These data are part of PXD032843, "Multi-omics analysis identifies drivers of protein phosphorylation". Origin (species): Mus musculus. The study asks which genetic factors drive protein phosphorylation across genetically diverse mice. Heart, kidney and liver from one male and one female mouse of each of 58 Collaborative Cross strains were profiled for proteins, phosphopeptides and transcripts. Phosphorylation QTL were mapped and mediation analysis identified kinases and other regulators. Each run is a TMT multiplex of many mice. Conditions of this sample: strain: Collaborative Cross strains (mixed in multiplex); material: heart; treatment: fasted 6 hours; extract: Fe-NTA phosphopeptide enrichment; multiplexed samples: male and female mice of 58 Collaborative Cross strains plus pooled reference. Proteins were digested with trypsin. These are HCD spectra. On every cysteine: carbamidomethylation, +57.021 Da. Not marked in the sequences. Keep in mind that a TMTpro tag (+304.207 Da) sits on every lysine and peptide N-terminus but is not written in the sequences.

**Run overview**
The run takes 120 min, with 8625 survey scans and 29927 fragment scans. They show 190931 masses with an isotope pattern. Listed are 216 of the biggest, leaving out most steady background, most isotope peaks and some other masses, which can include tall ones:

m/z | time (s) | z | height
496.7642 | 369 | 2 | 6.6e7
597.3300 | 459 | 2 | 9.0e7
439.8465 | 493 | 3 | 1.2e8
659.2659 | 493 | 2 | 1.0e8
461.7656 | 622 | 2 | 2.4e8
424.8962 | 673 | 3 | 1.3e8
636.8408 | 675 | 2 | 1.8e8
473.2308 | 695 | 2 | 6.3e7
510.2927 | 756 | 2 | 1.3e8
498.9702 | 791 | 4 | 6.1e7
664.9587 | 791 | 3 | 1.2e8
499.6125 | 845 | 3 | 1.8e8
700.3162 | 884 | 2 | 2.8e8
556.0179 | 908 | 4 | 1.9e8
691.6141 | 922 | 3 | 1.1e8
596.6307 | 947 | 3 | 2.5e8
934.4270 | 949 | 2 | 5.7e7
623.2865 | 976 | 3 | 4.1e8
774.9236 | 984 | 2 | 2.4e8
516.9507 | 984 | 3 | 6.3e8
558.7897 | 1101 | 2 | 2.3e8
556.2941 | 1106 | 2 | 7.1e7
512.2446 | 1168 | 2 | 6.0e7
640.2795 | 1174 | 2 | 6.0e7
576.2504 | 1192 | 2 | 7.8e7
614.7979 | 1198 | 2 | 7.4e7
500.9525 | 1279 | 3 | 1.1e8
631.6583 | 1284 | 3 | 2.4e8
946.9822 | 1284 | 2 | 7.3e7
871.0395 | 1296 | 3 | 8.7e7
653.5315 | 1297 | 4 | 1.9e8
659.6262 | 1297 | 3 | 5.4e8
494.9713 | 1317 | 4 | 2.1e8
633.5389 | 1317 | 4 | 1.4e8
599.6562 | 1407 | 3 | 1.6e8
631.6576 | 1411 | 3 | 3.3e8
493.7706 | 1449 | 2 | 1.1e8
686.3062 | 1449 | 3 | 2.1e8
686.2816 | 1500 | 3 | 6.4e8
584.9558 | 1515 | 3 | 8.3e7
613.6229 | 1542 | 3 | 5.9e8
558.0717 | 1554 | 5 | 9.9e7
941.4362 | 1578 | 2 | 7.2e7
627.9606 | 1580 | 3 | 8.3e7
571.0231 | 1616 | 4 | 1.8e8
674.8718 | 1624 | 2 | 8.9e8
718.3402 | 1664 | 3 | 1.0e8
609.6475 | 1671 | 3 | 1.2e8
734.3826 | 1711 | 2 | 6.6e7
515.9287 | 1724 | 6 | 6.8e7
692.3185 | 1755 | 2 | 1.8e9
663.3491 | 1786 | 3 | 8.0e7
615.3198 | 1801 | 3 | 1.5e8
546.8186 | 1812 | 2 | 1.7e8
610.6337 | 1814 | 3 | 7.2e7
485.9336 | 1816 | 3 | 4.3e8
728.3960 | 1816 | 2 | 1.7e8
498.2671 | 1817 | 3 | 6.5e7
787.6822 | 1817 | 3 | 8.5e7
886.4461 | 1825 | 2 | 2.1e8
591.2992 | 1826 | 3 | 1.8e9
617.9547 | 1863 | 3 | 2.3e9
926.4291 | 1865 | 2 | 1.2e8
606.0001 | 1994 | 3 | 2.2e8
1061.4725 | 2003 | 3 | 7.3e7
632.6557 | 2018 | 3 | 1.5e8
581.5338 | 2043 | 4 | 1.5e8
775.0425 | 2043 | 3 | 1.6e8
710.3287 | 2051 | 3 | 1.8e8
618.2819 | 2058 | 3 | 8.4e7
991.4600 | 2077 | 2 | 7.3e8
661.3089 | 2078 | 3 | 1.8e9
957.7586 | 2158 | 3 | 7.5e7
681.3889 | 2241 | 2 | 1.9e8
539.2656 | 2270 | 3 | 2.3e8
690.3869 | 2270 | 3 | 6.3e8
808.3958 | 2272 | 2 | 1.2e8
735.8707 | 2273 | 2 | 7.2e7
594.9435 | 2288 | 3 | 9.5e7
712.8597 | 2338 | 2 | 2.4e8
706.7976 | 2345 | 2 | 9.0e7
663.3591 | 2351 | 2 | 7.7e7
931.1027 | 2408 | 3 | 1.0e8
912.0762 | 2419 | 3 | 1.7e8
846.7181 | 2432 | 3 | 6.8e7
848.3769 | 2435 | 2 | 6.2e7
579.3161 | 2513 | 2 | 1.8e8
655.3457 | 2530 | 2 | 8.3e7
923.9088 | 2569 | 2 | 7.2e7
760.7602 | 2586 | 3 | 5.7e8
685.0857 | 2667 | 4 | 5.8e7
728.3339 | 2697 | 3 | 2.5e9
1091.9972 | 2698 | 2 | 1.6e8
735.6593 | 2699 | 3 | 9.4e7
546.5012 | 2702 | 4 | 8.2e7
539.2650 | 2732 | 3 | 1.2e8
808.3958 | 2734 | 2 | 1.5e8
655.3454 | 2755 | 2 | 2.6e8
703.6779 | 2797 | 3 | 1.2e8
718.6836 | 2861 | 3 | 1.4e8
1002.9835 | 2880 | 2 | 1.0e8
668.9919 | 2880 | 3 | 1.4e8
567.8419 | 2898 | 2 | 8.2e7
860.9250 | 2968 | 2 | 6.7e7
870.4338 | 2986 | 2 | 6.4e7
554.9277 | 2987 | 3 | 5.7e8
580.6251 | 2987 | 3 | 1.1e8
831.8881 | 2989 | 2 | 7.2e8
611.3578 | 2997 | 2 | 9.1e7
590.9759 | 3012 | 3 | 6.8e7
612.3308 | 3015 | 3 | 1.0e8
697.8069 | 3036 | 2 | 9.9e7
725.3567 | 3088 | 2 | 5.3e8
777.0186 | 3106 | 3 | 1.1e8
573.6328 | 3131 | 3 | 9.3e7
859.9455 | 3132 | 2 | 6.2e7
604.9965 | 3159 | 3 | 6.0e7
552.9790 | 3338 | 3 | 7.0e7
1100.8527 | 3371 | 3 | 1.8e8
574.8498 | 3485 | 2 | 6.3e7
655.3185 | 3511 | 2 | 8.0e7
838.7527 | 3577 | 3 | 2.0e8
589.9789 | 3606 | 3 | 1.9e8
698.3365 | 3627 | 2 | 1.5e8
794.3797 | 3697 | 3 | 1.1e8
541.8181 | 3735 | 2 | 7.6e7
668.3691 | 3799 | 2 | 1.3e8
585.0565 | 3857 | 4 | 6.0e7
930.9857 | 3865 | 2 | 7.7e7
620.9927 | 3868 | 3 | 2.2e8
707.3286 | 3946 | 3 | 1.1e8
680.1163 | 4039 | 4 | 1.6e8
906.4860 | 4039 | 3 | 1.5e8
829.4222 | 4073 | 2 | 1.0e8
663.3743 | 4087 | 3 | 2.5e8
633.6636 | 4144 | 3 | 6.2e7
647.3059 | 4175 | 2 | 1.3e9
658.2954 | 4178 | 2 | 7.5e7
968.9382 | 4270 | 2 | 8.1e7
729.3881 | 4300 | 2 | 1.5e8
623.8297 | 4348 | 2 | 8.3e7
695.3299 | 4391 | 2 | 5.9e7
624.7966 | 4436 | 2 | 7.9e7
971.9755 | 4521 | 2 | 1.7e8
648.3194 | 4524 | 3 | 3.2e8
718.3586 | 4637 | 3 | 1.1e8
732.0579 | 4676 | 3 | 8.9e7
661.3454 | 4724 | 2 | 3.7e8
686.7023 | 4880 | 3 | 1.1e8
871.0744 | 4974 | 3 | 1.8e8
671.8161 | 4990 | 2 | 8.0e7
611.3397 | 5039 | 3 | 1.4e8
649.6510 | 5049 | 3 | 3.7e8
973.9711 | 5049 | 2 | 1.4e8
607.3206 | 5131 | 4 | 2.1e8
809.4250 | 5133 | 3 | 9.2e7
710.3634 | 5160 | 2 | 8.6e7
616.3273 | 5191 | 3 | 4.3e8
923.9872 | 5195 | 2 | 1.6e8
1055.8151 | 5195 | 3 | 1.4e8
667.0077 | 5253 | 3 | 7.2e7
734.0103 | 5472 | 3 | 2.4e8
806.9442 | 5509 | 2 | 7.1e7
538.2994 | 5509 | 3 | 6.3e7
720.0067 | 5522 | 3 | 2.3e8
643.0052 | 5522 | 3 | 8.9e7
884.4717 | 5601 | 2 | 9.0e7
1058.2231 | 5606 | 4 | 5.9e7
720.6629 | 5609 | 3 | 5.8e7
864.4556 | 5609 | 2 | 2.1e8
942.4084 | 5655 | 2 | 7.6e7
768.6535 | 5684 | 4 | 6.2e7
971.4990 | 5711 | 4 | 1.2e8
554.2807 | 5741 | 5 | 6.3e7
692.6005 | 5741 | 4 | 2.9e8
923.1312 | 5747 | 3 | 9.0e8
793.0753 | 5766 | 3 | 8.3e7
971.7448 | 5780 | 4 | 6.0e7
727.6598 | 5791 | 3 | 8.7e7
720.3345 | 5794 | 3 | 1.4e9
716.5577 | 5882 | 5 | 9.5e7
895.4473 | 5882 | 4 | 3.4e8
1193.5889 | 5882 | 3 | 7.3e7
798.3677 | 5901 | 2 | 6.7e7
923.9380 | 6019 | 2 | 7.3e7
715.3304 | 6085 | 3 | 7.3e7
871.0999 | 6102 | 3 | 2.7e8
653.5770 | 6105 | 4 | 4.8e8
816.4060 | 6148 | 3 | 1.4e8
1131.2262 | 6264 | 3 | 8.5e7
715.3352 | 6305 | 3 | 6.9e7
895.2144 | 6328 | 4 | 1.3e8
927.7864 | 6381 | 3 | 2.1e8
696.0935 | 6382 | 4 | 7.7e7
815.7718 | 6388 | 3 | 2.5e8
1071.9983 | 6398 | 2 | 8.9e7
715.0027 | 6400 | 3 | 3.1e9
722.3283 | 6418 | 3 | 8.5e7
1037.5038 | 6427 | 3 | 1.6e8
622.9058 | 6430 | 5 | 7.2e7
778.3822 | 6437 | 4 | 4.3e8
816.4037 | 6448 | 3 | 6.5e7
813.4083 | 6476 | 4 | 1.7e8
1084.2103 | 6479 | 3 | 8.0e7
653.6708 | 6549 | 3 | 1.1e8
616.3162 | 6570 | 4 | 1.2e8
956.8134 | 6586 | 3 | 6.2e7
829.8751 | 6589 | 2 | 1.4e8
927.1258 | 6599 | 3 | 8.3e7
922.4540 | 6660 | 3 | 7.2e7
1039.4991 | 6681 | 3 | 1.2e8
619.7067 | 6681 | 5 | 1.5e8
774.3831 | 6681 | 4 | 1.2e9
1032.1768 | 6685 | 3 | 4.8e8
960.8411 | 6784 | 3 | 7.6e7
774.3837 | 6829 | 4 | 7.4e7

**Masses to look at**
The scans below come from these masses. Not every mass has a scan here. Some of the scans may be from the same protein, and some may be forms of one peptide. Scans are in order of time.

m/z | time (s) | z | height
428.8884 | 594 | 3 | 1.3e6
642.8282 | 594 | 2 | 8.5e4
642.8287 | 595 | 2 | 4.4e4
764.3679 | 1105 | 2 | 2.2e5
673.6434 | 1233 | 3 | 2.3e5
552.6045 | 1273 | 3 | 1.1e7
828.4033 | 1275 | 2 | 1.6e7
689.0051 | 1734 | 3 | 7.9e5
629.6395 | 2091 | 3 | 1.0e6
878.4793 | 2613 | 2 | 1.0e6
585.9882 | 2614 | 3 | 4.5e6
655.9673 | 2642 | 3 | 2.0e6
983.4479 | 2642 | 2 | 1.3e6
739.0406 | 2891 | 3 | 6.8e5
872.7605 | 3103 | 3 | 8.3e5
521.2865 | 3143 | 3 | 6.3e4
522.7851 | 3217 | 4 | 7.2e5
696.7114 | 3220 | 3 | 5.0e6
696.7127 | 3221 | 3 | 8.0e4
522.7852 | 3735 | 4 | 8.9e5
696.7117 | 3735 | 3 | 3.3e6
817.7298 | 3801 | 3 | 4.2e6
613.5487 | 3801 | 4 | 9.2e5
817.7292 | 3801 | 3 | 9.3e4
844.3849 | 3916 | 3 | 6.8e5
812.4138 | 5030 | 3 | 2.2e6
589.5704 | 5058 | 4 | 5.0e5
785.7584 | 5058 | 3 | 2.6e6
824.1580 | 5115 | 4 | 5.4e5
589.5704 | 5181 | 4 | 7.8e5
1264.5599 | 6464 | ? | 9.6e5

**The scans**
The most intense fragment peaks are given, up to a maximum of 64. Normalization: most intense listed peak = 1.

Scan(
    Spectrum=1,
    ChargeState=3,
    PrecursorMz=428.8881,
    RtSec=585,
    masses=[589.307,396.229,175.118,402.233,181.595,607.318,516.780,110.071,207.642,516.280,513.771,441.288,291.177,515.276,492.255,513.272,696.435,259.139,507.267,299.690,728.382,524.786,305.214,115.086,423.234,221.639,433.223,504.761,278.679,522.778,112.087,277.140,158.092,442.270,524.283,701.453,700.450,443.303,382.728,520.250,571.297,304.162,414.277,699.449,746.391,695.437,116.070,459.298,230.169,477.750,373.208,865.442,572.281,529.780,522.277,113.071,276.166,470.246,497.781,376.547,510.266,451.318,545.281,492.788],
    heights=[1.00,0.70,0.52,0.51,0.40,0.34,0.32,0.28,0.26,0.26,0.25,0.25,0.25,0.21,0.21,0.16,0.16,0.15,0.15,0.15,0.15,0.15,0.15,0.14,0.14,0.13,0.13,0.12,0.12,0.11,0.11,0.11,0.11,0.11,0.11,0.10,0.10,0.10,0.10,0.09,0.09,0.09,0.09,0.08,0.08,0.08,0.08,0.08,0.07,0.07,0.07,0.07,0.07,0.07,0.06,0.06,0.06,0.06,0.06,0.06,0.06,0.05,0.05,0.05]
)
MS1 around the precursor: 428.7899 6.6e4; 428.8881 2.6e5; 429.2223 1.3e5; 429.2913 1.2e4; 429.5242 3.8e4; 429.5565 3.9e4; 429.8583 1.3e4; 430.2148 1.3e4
Peptide call: HRPS[+79.9663]FTR
ID confidence: 0.90
Annotated peaks:
* 110.071 = immonium H
* 112.087 = immonium R-NH3
* 158.092 = y1-NH3
* 175.118 = y1
* 221.639 = b1++
* 259.139 = y2-NH3
* 276.166 = y2
* 291.177 = b2-NH3++
* 299.690 = b2++
* 305.214 = cleaved tag
* 373.208 = y6-H3PO4++
* 382.728 = b4-H3PO4++
* 396.229 = p-H3PO4+++
* 414.277 = a1
* 423.234 = y3
* 442.270 = b1
* 492.255 = y4-H3PO4
* 589.307 = y5-H3PO4

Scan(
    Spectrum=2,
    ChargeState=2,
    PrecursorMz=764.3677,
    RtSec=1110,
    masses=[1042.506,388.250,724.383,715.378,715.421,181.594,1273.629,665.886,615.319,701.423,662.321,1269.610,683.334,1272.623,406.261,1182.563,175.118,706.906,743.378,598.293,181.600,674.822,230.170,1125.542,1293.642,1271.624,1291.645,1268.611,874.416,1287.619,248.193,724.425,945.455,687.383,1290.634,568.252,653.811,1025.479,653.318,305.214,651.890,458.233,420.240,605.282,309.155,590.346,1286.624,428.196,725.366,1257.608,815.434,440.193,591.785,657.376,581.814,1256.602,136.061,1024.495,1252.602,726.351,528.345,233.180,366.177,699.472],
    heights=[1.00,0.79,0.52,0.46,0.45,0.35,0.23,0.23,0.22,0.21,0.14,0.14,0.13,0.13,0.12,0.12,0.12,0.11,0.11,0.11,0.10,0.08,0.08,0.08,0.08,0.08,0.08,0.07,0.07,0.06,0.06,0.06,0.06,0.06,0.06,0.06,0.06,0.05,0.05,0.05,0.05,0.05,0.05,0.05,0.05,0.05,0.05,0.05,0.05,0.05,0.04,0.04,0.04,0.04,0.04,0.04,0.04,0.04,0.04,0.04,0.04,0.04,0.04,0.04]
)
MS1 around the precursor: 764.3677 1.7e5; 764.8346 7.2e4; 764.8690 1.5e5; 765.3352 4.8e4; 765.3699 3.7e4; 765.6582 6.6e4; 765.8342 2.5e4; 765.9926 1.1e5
Peptide call: T[+79.9663]PAMQPAGSAGR
ID confidence: 0.99
Annotated peaks:
* 175.118 = y1
* 305.214 = cleaved tag
* 428.196 = int. PAMQ
* 458.233 = a1
* 598.293 = y7-NH3
* 615.319 = y7
* 687.383 = b4-H3PO4
* 715.378 = p-H3PO4++
* 725.366 = y8-H2O
* 726.351 = y8-NH3
* 743.378 = y8
* 815.434 = b5-H3PO4
* 874.416 = y9
* 945.455 = y10
* 1024.495 = y11-H2O
* 1025.479 = y11-NH3
* 1042.506 = y11

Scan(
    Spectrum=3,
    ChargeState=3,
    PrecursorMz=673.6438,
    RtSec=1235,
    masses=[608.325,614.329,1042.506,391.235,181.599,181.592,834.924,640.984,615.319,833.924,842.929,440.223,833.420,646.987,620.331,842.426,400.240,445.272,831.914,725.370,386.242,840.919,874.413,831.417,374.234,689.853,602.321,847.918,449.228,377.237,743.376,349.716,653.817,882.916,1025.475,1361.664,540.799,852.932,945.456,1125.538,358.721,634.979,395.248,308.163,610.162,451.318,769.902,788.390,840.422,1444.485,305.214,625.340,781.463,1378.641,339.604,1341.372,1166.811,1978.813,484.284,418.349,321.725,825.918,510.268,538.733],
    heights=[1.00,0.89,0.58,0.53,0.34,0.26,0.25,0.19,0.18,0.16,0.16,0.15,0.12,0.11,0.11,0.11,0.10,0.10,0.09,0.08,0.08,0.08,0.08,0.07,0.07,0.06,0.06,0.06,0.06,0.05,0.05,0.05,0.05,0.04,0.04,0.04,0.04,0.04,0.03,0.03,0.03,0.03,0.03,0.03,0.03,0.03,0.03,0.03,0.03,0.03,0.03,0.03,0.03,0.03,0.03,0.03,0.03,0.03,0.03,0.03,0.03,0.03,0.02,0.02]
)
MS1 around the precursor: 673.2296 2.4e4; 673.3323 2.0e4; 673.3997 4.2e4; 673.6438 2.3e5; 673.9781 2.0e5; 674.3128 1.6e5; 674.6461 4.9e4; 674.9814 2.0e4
Compared with scan 2, the neutral mass is about 491.19 Da heavier. Shared peaks include scan 2's y7, y8, y9, y10 and y11.
Peptide call: S[+79.9663]APRT[+79.9663]PAMQPAGSAGR
ID confidence: 0.90
Annotated peaks:
* 305.214 = cleaved tag
* 308.163 = y7++
* 349.716 = b4-H3PO4++
* 440.223 = b5-H3PO4++
* 445.272 = b2-H3PO4
* 615.319 = y7
* 640.984 = p-H3PO4+++
* 653.817 = b9-H3PO4++
* 689.853 = y14-H3PO4++
* 725.370 = y8-H2O
* 743.376 = y8
* 874.413 = y9
* 945.456 = y10
* 1025.475 = y11-NH3
* 1042.506 = y11
* 1125.538 = y12-H3PO4

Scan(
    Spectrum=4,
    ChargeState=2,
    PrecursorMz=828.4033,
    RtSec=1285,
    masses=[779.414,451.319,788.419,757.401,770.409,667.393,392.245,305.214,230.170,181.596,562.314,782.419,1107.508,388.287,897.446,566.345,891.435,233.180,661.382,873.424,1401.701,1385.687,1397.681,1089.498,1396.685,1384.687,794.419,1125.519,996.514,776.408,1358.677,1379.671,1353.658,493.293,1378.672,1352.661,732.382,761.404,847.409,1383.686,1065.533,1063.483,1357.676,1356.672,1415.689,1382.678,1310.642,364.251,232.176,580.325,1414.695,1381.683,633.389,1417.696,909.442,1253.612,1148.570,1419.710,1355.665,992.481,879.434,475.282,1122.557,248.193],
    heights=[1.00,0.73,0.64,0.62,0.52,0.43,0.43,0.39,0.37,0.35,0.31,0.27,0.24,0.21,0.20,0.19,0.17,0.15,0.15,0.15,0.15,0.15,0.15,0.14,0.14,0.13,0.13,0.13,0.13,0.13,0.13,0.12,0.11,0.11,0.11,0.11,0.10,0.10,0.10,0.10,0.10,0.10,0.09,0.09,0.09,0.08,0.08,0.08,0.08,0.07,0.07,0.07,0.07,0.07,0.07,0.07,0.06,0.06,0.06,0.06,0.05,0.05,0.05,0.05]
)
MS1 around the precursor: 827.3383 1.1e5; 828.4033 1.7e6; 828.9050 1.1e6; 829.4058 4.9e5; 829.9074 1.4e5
Peptide call: STS[+79.9663]VDDTDK
ID confidence: 0.99
Annotated peaks:
* 305.214 = cleaved tag
* 364.251 = a1
* 392.245 = b1
* 451.319 = y1
* 475.282 = b2-H2O
* 493.293 = b2
* 562.314 = b3-H3PO4
* 566.345 = y2
* 661.382 = b4-H3PO4
* 667.393 = y3
* 776.408 = b5-H3PO4
* 779.414 = p-H3PO4++
* 782.419 = y4
* 879.434 = y5-H2O
* 891.435 = b6-H3PO4
* 897.446 = y5
* 992.481 = b7-H3PO4
* 996.514 = y6
* 1065.533 = y7-H3PO4
* 1107.508 = b8-H3PO4

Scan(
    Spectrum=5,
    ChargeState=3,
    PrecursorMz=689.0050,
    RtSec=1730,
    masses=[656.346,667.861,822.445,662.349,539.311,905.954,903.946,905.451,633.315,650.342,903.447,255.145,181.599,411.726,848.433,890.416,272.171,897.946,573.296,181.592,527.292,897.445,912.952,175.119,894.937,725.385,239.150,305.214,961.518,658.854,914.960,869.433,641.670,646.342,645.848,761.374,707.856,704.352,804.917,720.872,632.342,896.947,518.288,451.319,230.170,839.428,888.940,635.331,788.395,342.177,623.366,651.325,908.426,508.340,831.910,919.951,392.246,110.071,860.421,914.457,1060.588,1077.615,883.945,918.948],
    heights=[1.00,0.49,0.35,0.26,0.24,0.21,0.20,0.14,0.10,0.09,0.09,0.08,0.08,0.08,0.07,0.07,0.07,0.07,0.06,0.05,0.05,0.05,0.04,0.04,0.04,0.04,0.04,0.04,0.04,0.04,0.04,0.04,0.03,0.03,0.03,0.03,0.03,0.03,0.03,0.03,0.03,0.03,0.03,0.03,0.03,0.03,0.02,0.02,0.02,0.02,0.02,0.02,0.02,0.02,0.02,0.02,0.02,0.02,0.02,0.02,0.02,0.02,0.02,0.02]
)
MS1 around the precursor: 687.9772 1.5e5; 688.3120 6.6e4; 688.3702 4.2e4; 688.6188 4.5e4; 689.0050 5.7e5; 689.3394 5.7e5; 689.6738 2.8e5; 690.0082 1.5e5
Peptide call: SGS[+79.9663]DAGEVRPPTPASPR
ID confidence: 0.98
Annotated peaks:
* 175.119 = y1
* 255.145 = y2-NH3
* 272.171 = y2
* 305.214 = cleaved tag
* 342.177 = y3-NH3
* 392.246 = b1
* 411.726 = y8++
* 518.288 = b3-H3PO4
* 527.292 = y5
* 539.311 = y10++
* 573.296 = b9-H3PO4++
* 632.342 = y12++
* 633.315 = b4-H3PO4
* 656.346 = p-H3PO4+++
* 658.854 = y13-H2O++
* 667.861 = y13++
* 704.352 = b5-H3PO4
* 720.872 = b12-H3PO4++
* 725.385 = y7
* 761.374 = b6-H3PO4
* 788.395 = y16-H3PO4++
* 804.917 = b14-H3PO4++
* 822.445 = y8
* 848.433 = b15-H3PO4++
* 890.416 = b7-H3PO4
* 961.518 = y9-NH3
* 1060.588 = y10-NH3
* 1077.615 = y10

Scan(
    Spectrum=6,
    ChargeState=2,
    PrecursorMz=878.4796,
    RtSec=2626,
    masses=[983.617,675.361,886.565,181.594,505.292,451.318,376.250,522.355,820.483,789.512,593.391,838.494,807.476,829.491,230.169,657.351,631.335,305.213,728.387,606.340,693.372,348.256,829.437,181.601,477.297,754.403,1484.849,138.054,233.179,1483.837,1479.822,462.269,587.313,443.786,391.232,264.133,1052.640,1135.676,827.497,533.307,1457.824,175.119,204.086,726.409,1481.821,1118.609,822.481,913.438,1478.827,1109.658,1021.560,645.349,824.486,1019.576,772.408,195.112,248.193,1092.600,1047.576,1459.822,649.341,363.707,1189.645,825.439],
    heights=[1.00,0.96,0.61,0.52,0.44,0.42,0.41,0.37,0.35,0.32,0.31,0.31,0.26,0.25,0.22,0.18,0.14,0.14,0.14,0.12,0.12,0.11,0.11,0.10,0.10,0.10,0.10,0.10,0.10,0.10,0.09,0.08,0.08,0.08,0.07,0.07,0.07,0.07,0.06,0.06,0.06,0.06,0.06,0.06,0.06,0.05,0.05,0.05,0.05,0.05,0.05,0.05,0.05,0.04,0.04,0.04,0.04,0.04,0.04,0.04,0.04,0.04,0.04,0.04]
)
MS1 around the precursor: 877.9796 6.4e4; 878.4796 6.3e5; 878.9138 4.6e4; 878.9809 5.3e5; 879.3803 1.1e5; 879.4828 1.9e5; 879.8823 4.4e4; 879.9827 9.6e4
Peptide call: AETS[+79.9663]PPPVAAK
ID confidence: 0.99
Annotated peaks:
* 195.112 = int. PP
* 305.213 = cleaved tag
* 348.256 = a1
* 376.250 = b1
* 391.232 = int. PPPV
* 443.786 = y6++
* 451.318 = y1
* 462.269 = int. PPPVA
* 477.297 = a2
* 505.292 = b2
* 522.355 = y2
* 533.307 = int. PPPVAA
* 593.391 = y3
* 606.340 = b3
* 675.361 = b4-H3PO4
* 772.408 = b5-H3PO4
* 789.512 = y5
* 829.491 = p-H3PO4++
* 886.565 = y6
* 983.617 = y7
* 1052.640 = y8-H3PO4

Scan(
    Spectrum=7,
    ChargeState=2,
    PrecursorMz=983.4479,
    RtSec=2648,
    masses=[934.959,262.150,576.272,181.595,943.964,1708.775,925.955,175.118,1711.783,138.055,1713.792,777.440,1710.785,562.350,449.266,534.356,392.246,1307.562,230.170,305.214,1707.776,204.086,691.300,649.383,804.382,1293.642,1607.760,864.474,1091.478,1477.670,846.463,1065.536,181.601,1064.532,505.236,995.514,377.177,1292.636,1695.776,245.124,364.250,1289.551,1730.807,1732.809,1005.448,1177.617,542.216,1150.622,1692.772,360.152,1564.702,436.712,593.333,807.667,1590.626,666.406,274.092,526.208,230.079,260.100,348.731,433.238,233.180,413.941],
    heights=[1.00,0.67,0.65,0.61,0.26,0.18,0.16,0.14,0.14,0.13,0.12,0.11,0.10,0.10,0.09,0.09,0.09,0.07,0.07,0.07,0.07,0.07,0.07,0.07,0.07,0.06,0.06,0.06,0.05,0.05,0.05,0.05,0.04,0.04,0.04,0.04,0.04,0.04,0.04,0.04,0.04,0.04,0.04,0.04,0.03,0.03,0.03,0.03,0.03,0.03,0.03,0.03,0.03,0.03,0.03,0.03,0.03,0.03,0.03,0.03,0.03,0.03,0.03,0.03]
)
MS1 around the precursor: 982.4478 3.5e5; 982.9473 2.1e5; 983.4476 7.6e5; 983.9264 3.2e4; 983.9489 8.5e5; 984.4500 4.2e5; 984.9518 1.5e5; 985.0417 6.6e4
Peptide call: SGLSQSMS[+79.9663]IDAQDSR
ID confidence: 0.99
Annotated peaks:
* 175.118 = y1
* 245.124 = y2-NH3
* 262.150 = y2
* 305.214 = cleaved tag
* 360.152 = y3-NH3
* 364.250 = a1
* 377.177 = y3
* 392.246 = b1
* 449.266 = b2
* 505.236 = y4
* 534.356 = a3
* 562.350 = b3
* 576.272 = y5
* 649.383 = b4
* 691.300 = y6
* 777.440 = b5
* 804.382 = y7
* 846.463 = b6-H2O
* 864.474 = b6
* 995.514 = b7
* 1064.532 = b8-H3PO4
* 1065.536 = b8-H3PO4 M+1
* 1091.478 = y10-H3PO4
* 1177.617 = b9-H3PO4
* 1292.636 = b10-H3PO4
* 1293.642 = b10-H3PO4 M+1

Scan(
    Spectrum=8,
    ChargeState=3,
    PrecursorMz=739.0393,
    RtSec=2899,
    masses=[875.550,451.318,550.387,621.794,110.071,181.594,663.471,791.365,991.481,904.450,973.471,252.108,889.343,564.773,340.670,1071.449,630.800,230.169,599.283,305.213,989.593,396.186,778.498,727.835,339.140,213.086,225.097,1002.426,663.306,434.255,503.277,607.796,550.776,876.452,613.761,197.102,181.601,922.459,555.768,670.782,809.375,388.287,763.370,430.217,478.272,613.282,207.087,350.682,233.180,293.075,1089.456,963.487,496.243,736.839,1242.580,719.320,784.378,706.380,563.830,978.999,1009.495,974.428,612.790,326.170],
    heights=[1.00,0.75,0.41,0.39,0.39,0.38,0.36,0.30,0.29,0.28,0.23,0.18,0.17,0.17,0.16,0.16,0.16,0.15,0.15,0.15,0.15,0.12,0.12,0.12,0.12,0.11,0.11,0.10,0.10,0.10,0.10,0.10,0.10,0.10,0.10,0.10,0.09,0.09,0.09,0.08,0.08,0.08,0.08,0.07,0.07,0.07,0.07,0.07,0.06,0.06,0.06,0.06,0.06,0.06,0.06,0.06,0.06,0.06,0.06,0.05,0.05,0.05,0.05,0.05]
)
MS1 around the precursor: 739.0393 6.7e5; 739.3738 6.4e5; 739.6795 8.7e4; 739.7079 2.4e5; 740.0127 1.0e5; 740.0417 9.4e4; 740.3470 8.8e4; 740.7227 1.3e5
Peptide call: ES[+79.9663]CQISHNPDIVK
ID confidence: 0.99
Annotated peaks:
* 110.071 = immonium H
* 197.102 = int. SH-CO
* 207.087 = int. SH-H2O
* 213.086 = int. PD
* 225.097 = int. SH
* 252.108 = int. HN
* 305.213 = cleaved tag
* 326.170 = int. PDI
* 339.140 = int. SHN
* 434.255 = b1
* 451.318 = y1
* 503.277 = b2-H3PO4
* 550.387 = y2
* 563.830 = y7++
* 564.773 = b7-H3PO4++
* 613.761 = b7++
* 621.794 = b8-H3PO4++
* 663.306 = b3-H3PO4
* 663.471 = y3
* 670.782 = b8++
* 706.380 = p-H3PO4+++
* 727.835 = b10-H3PO4++
* 778.498 = y4
* 784.378 = b11-H3PO4++
* 791.365 = b4-H3PO4
* 875.550 = y5
* 889.343 = b4
* 904.450 = b5-H3PO4
* 974.428 = a5
* 989.593 = y6
* 991.481 = b6-H3PO4
* 1002.426 = b5
* 1071.449 = b6-H2O
* 1089.456 = b6
* 1242.580 = b8-H3PO4

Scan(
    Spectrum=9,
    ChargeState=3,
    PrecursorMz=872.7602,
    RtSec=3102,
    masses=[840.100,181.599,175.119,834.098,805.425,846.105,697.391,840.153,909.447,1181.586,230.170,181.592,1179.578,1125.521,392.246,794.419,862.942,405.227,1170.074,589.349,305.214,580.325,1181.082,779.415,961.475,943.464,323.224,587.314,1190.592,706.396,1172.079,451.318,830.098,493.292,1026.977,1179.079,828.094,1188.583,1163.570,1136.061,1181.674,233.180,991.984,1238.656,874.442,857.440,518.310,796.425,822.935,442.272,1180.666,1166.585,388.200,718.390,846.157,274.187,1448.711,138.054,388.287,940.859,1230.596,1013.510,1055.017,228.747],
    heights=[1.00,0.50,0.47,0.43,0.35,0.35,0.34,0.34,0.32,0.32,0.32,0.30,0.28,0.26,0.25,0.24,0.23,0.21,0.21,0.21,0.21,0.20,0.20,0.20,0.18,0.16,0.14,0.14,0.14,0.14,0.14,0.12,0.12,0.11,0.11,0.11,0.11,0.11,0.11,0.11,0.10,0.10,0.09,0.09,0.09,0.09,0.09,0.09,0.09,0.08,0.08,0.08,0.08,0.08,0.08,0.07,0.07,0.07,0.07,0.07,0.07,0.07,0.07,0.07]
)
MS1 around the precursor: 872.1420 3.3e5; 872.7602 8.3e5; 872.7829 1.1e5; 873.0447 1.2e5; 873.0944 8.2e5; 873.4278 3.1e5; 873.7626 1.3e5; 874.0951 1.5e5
Peptide call: STSVDDTDKSS[+79.9663]SEAIMVR
ID confidence: 0.90
Alternatives: STSVDDTDKSSS[+79.9663]EAIMVR (0.05)
The doubt is over which residue is modified.
Annotated peaks (best match):
* 175.119 = y1
* 274.187 = y2
* 305.214 = cleaved tag
* 388.200 = y3-NH3
* 392.246 = b1
* 405.227 = y3
* 493.292 = b2
* 518.310 = y4
* 580.325 = b3
* 589.349 = y5
* 697.391 = y10-H3PO4++
* 718.390 = y6
* 779.415 = b9++
* 794.419 = b5
* 805.425 = y7
* 822.935 = b10++
* 840.100 = p-H3PO4+++
* 857.440 = b11-H3PO4++
* 862.942 = y13-H3PO4++
* 874.442 = y8-H3PO4
* 909.447 = b6
* 961.475 = y9-H3PO4
* 1013.510 = y16-H3PO4++
* 1125.521 = b8

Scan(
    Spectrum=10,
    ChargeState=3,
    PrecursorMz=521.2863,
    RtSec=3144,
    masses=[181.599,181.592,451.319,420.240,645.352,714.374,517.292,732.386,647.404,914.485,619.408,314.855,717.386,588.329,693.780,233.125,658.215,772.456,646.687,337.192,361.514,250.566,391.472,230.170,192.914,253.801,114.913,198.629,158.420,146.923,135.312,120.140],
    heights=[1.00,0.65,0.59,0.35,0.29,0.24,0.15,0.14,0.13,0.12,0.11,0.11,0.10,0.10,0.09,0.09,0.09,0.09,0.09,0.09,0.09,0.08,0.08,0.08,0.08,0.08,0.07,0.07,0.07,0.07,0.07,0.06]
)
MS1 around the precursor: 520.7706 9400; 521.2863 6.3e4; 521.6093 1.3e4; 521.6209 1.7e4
Peptide call: DPAGSIS[+79.9663]VK
ID confidence: 0.99
Annotated peaks:
* 420.240 = b1
* 451.319 = y1
* 517.292 = b2
* 588.329 = b3
* 619.408 = y3-H3PO4
* 645.352 = b4
* 714.374 = b5-H2O
* 717.386 = y3
* 732.386 = b5
* 914.485 = b7-H3PO4

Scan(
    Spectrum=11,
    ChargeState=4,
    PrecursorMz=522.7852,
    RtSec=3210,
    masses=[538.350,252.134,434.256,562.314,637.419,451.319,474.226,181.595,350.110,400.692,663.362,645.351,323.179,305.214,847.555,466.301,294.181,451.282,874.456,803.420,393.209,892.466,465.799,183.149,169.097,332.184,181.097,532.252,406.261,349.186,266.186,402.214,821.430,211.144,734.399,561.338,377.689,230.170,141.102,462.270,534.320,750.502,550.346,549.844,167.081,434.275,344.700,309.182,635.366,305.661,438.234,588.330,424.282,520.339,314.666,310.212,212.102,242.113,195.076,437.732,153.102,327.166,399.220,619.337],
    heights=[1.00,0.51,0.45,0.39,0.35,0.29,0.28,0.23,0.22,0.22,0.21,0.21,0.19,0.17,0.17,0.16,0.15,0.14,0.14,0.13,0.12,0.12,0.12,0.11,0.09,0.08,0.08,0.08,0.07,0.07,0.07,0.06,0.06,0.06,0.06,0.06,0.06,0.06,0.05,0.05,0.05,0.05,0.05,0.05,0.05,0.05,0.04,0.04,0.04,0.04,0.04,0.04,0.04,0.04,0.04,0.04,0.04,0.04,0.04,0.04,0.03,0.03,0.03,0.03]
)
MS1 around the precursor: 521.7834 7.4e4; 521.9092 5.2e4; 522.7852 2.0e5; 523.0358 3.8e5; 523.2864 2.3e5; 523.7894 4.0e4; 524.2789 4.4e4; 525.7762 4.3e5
Peptide call: EQTASAPAT[+79.9663]PLVSK
ID confidence: 0.98
Annotated peaks:
* 141.102 = int. AP-CO
* 169.097 = int. AP
* 183.149 = int. PL-CO
* 211.144 = int. PL
* 305.214 = cleaved tag
* 310.212 = int. PLV
* 327.166 = int. ASAP
* 350.110 = int. PAT[+79.9663]
* 406.261 = a1
* 424.282 = y5++
* 434.256 = b1
* 451.319 = y1
* 465.799 = y6-H3PO4++
* 520.339 = y2-H2O
* 534.320 = a2
* 538.350 = y2
* 549.844 = y8-H3PO4++
* 550.346 = y8-H3PO4++ M+1
* 562.314 = b2
* 635.366 = a3
* 637.419 = y3
* 645.351 = b3-H2O
* 663.362 = b3
* 734.399 = b4
* 750.502 = y4
* 803.420 = b5-H2O
* 821.430 = b5
* 847.555 = y5
* 874.456 = b6-H2O
* 892.466 = b6

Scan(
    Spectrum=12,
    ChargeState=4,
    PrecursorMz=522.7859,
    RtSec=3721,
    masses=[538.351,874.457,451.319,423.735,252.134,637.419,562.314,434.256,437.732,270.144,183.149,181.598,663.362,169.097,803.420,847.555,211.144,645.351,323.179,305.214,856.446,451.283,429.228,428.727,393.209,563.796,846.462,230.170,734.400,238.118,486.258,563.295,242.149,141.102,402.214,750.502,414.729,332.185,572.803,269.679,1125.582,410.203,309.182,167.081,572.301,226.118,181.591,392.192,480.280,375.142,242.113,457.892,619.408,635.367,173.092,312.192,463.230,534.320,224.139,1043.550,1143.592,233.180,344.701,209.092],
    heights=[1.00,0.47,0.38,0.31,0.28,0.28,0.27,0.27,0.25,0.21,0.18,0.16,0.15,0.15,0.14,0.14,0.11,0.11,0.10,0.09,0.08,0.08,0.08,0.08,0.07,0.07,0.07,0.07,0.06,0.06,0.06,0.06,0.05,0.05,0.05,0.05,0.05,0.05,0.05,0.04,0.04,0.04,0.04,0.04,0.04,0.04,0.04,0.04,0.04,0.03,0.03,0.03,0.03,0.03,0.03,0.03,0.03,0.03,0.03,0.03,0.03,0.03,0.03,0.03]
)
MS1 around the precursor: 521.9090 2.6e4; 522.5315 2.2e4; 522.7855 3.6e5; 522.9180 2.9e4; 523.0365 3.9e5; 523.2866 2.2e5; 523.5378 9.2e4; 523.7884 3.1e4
The same precursor as scan 11, but 9 min later. A modification may sit on another residue here, which would move the fragments between the two sites. Recurring here: that scan's b2, b3, b4, y1, y2, y3, y4 and y5.
Peptide call: EQTAS[+79.9663]APATPLVSK
ID confidence: 0.99
Annotated peaks:
* 141.102 = int. AP-CO
* 169.097 = int. AP
* 173.092 = int. TA
* 183.149 = int. PL-CO
* 211.144 = int. PL
* 252.134 = int. PAT-H2O
* 269.679 = y2++
* 270.144 = int. PAT
* 305.214 = cleaved tag
* 312.192 = int. TPL
* 434.256 = b1
* 451.319 = y1
* 480.280 = int. PATPL
* 534.320 = a2
* 538.351 = y2
* 562.314 = b2
* 619.408 = y3-H2O
* 635.367 = a3
* 637.419 = y3
* 645.351 = b3-H2O
* 663.362 = b3
* 734.400 = b4
* 750.502 = y4
* 803.420 = b5-H3PO4
* 847.555 = y5
* 874.457 = b6-H3PO4
* 1143.592 = b9-H3PO4

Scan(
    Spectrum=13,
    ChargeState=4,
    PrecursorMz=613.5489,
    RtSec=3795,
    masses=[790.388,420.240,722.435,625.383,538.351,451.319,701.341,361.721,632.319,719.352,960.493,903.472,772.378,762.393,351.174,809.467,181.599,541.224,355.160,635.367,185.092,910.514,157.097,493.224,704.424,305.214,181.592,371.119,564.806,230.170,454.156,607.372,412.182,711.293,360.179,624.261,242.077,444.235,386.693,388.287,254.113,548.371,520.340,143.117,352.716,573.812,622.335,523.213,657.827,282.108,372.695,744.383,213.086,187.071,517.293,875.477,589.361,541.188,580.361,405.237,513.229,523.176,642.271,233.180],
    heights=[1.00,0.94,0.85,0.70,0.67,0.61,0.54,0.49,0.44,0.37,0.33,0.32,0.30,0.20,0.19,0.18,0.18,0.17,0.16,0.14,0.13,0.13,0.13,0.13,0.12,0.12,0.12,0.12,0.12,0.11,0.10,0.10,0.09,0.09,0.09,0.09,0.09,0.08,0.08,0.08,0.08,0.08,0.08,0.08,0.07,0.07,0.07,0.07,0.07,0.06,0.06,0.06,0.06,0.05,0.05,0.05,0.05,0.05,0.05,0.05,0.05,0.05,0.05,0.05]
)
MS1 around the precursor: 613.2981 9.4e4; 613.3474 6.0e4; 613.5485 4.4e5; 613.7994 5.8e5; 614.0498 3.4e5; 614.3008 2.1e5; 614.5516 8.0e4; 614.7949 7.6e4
Peptide call: DPDSALGIS[+79.9663]DGETSPSSK
ID confidence: 0.99
Annotated peaks:
* 157.097 = int. SP-CO
* 185.092 = int. SP
* 187.071 = int. GE
* 213.086 = int. PD
* 305.214 = cleaved tag
* 352.716 = y4-H2O++
* 361.721 = y4++
* 405.237 = y5++
* 420.240 = b1
* 451.319 = y1
* 517.293 = b2
* 520.340 = y2-H2O
* 538.351 = y2
* 607.372 = y3-H2O
* 625.383 = y3
* 632.319 = b3
* 701.341 = b4-H2O
* 704.424 = y4-H2O
* 719.352 = b4
* 722.435 = y4
* 762.393 = a5
* 772.378 = b5-H2O
* 790.388 = b5
* 809.467 = y5
* 875.477 = a6
* 903.472 = b6
* 910.514 = y6
* 960.493 = b7

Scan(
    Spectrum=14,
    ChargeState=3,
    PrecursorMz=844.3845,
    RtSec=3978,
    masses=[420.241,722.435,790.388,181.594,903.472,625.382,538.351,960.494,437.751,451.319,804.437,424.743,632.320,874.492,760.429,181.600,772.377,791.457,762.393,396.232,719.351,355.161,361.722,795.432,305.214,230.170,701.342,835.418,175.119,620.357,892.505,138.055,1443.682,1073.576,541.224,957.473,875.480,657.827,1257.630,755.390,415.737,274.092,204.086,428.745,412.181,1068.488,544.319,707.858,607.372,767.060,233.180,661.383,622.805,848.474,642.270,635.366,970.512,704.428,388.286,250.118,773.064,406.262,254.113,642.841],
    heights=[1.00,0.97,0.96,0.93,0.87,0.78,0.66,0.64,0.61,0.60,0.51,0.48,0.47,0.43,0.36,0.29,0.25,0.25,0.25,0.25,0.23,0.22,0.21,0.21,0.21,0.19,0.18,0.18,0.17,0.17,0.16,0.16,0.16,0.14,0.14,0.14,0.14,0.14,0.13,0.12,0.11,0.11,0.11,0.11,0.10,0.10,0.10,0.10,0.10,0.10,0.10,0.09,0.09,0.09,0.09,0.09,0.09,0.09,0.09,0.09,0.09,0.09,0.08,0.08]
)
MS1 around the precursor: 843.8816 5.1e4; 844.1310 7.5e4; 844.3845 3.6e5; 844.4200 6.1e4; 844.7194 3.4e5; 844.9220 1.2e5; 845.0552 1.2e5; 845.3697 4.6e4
Relative to scan 13, the neutral mass is about 79.97 Da heavier. The peaks in common include that scan's b5, b6, b7, y1, y2, y3, y4 and y4++.
Peptide call: DPDSALGIS[+79.9663]DGETS[+79.9663]PSSK
ID confidence: 0.99
Annotated peaks:
* 305.214 = cleaved tag
* 361.722 = y4++
* 396.232 = y5-H3PO4++
* 420.241 = b1
* 451.319 = y1
* 538.351 = y2
* 607.372 = y3-H2O
* 625.382 = y3
* 632.320 = b3
* 701.342 = b4-H2O
* 704.428 = y4-H2O
* 719.351 = b4
* 722.435 = y4
* 762.393 = a5
* 772.377 = b5-H2O
* 790.388 = b5
* 791.457 = y5-H3PO4
* 875.480 = a6
* 892.505 = y6-H3PO4
* 903.472 = b6
* 960.494 = b7
* 1073.576 = b8
* 1257.630 = b10-H3PO4
* 1443.682 = b12-H3PO4

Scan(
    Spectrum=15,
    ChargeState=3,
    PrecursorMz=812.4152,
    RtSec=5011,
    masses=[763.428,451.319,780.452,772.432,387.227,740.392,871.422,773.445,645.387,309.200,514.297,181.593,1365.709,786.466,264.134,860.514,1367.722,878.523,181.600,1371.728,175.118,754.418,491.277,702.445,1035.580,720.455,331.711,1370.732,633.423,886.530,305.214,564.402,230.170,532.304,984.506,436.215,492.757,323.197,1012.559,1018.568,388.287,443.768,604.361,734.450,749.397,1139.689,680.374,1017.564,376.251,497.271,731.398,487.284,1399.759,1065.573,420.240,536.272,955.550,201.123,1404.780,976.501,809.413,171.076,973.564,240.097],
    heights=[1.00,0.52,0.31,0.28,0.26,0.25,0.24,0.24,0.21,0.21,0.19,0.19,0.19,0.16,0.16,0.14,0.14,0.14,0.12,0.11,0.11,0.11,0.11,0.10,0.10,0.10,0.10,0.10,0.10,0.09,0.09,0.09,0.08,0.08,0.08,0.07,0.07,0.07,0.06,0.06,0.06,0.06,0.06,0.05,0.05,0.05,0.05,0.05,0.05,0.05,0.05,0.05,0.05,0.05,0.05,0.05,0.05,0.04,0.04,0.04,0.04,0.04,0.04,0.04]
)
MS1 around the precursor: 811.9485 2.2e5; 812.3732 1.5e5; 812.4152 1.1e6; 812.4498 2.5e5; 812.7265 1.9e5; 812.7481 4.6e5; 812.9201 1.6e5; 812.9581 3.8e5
Peptide call: TGS[+79.9663]LQLSSTSIGTSS[+79.9663]LK
ID confidence: 0.65
Alternatives: T[+79.9663]GSLQLSSTSIGTSS[+79.9663]LK (0.25)
The doubt is over which residue is modified.
Annotated peaks (best match):
* 305.214 = cleaved tag
* 451.319 = y1
* 532.304 = b3-H3PO4
* 564.402 = y2
* 633.423 = y3-H3PO4
* 645.387 = b4-H3PO4
* 720.455 = y4-H3PO4
* 731.398 = y3
* 773.445 = b5-H3PO4
* 871.422 = b5
* 878.523 = y6-H3PO4
* 886.530 = b6-H3PO4
* 973.564 = b7-H3PO4
* 976.501 = y6
* 984.506 = b6

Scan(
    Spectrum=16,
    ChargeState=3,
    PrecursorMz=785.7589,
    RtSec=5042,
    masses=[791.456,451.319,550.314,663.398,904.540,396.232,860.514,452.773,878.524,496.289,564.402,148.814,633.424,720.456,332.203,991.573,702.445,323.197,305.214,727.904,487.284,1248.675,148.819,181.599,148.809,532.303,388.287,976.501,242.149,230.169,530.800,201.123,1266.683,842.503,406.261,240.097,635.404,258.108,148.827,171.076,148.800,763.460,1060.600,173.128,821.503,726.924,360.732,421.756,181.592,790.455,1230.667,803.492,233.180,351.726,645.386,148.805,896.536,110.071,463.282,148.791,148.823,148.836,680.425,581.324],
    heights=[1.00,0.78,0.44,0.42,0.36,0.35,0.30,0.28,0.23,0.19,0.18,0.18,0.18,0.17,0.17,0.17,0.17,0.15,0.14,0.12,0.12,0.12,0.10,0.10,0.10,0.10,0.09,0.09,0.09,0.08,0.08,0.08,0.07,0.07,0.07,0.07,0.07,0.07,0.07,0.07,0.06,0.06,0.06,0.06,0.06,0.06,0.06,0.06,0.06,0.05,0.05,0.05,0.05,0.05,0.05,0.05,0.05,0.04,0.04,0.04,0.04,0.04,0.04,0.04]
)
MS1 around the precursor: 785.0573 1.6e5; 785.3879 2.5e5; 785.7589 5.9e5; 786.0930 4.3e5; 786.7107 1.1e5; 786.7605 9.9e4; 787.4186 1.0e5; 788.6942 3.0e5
Peptide call: TGSLQLSSTSIGTSS[+79.9663]LK
ID confidence: 0.95
Alternatives: TGSLQLSSTSIGTS[+79.9663]SLK (0.05)
The doubt is over which residue is modified.
Annotated peaks (best match):
* 173.128 = int. SL-CO
* 201.123 = int. SL
* 242.149 = int. LQ
* 305.214 = cleaved tag
* 360.732 = y4-H3PO4++
* 406.261 = b1
* 451.319 = y1
* 463.282 = b2
* 532.303 = b3-H2O
* 550.314 = b3
* 564.402 = y2
* 633.424 = y3-H3PO4
* 635.404 = a4
* 645.386 = b4-H2O
* 663.398 = b4
* 720.456 = y4-H3PO4
* 763.460 = a5
* 791.456 = b5
* 821.503 = y5-H3PO4
* 878.524 = y6-H3PO4
* 904.540 = b6
* 976.501 = y6
* 991.573 = b7
* 1060.600 = b8-H2O
* 1248.675 = b10-H2O
* 1266.683 = b10

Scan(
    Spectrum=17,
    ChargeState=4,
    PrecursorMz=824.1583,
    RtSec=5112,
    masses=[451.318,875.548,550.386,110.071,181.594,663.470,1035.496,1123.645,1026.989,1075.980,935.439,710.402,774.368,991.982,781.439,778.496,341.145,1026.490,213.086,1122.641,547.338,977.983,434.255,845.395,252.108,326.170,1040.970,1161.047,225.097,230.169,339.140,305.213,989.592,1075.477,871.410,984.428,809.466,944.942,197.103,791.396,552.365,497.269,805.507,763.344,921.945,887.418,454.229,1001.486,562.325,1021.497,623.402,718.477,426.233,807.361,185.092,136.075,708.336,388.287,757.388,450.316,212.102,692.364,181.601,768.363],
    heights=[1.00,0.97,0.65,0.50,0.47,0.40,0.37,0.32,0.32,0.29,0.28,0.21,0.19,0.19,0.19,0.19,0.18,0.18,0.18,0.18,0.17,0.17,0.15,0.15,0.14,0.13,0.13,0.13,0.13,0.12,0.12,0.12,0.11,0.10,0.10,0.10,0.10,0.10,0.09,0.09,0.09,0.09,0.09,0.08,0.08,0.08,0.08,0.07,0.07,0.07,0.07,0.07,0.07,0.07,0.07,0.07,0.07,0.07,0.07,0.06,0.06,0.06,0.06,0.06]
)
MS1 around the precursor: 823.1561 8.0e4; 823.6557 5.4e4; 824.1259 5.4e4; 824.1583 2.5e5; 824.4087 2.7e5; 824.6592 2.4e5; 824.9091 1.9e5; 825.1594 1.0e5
Relative to scan 8, this peptide measures about 1078.51 Da heavier. The peaks in common include scan 8's b1, y1, y2, y3, y4, y5 and y6.
Peptide call: ELYAMDISRES[+79.9663]CQISHNPDIVK
ID confidence: 0.85
Alternatives: ELYAMDIS[+79.9663]RESCQISHNPDIVK (0.15)
The doubt is over which residue is modified.
Annotated peaks (best match):
* 110.071 = immonium H
* 136.075 = immonium Y
* 185.092 = int. PD-CO
* 197.103 = int. SH-CO
* 212.102 = int. NP
* 213.086 = int. PD
* 225.097 = int. SH
* 252.108 = int. HN
* 305.213 = cleaved tag
* 326.170 = int. PDI
* 339.140 = int. SHN
* 434.255 = b1
* 451.318 = y1
* 547.338 = b2
* 550.386 = y2
* 663.470 = y3
* 692.364 = b9++
* 710.402 = b3
* 778.496 = y4
* 781.439 = b4
* 791.396 = b11-H3PO4++
* 871.410 = b12-H3PO4++
* 875.548 = y5
* 935.439 = b13-H3PO4++
* 984.428 = b13++
* 989.592 = y6
* 991.982 = b14-H3PO4++
* 1035.496 = b15-H3PO4++
* 1040.970 = b14++
* 1075.477 = b15-H2O++
* 1075.980 = b15-NH3++
* 1161.047 = b17-H3PO4++

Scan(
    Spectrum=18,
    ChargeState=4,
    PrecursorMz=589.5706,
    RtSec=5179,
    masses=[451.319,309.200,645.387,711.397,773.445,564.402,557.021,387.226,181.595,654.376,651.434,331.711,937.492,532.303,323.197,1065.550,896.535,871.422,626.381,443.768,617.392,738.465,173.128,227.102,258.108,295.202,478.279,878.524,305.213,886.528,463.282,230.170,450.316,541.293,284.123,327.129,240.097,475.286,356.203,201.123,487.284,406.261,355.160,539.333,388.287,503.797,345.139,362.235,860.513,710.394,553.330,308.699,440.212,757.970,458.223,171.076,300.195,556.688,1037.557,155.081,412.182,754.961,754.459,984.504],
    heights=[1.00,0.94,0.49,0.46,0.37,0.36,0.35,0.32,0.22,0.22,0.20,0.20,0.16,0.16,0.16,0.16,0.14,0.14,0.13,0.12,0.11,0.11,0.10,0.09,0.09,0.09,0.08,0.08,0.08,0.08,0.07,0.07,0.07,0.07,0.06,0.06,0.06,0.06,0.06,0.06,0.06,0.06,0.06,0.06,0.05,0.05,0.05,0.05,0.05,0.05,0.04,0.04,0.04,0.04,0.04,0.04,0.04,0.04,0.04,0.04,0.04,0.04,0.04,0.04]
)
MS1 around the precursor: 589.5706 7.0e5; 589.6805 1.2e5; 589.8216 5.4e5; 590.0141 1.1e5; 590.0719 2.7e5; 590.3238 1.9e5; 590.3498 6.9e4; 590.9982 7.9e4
The same neutral mass as scan 16, at another charge, but 2 min later. A modification may sit on another residue here, which would move the fragments between the two sites. Shared peaks include scan 16's b1, b2, y1 and y2.
Peptide call: TGS[+79.9663]LQLSSTSIGTSSLK
ID confidence: 0.99
Annotated peaks:
* 305.213 = cleaved tag
* 406.261 = b1
* 451.319 = y1
* 463.282 = b2
* 532.303 = b3-H3PO4
* 564.402 = y2
* 645.387 = b4-H3PO4
* 651.434 = y3
* 738.465 = y4
* 773.445 = b5-H3PO4
* 871.422 = b5
* 878.524 = y6-H2O
* 886.528 = b6-H3PO4
* 896.535 = y6
* 984.504 = b6

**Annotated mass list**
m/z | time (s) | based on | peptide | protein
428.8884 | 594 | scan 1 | HRPS[+79.9663]FTR | Cobll1
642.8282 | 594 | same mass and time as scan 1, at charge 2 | HRPS[+79.9663]FTR | Cobll1
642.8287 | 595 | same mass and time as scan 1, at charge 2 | HRPS[+79.9663]FTR | Cobll1
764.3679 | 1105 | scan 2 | T[+79.9663]PAMQPAGSAGR | a variant or close relative of Cobll1
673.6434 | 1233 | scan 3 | S[+79.9663]APRT[+79.9663]PAMQPAGSAGR | a variant or close relative of Cobll1
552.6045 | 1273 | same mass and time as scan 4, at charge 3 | STS[+79.9663]VDDTDK | Cobll1
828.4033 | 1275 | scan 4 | STS[+79.9663]VDDTDK | Cobll1
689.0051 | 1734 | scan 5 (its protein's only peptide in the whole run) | SGS[+79.9663]DAGEVRPPTPASPR | Sipa1 (rests on one peptide)
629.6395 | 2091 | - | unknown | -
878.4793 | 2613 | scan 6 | AETS[+79.9663]PPPVAAK | Cobll1
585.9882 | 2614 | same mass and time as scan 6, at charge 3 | AETS[+79.9663]PPPVAAK | Cobll1
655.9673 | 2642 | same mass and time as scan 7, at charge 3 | SGLSQSMS[+79.9663]IDAQDSR | Cobll1
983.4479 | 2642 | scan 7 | SGLSQSMS[+79.9663]IDAQDSR | Cobll1
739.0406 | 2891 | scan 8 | ES[+79.9663]CQISHNPDIVK | Cobll1
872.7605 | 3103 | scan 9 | STSVDDTDKSS[+79.9663]SEAIMVR (site uncertain) | Cobll1
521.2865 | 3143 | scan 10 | DPAGSIS[+79.9663]VK | Cobll1
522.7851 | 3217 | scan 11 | EQTASAPAT[+79.9663]PLVSK | Cobll1
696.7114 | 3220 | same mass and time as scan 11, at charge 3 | EQTASAPAT[+79.9663]PLVSK | Cobll1
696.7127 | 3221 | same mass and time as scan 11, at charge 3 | EQTASAPAT[+79.9663]PLVSK | Cobll1
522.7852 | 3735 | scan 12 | EQTAS[+79.9663]APATPLVSK | Cobll1
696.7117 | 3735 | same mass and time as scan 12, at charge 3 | EQTAS[+79.9663]APATPLVSK | Cobll1
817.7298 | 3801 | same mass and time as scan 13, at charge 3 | DPDSALGIS[+79.9663]DGETSPSSK | Cobll1
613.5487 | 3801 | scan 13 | DPDSALGIS[+79.9663]DGETSPSSK | Cobll1
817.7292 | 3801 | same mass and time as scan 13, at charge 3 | DPDSALGIS[+79.9663]DGETSPSSK | Cobll1
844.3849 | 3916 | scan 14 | DPDSALGIS[+79.9663]DGETS[+79.9663]PSSK | Cobll1
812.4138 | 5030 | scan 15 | TGS[+79.9663]LQLSSTSIGTSS[+79.9663]LK (site uncertain) | Cobll1
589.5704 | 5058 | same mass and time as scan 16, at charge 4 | TGSLQLSSTSIGTSS[+79.9663]LK (site uncertain) | Cobll1
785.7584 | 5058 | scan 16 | TGSLQLSSTSIGTSS[+79.9663]LK (site uncertain) | Cobll1
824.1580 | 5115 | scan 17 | ELYAMDISRES[+79.9663]CQISHNPDIVK (site uncertain) | Cobll1
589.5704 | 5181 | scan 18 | TGS[+79.9663]LQLSSTSIGTSSLK | Cobll1
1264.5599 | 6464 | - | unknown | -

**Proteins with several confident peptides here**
- Scans 1, 2, 3, 4, 6, 7, 8, 9, 10, 11, 12, 13, 14, 15, 16, 17 and 18: 13 peptides of Cordon-bleu protein-like 1 (Cobll1, Q3UMF0) or of its close relatives.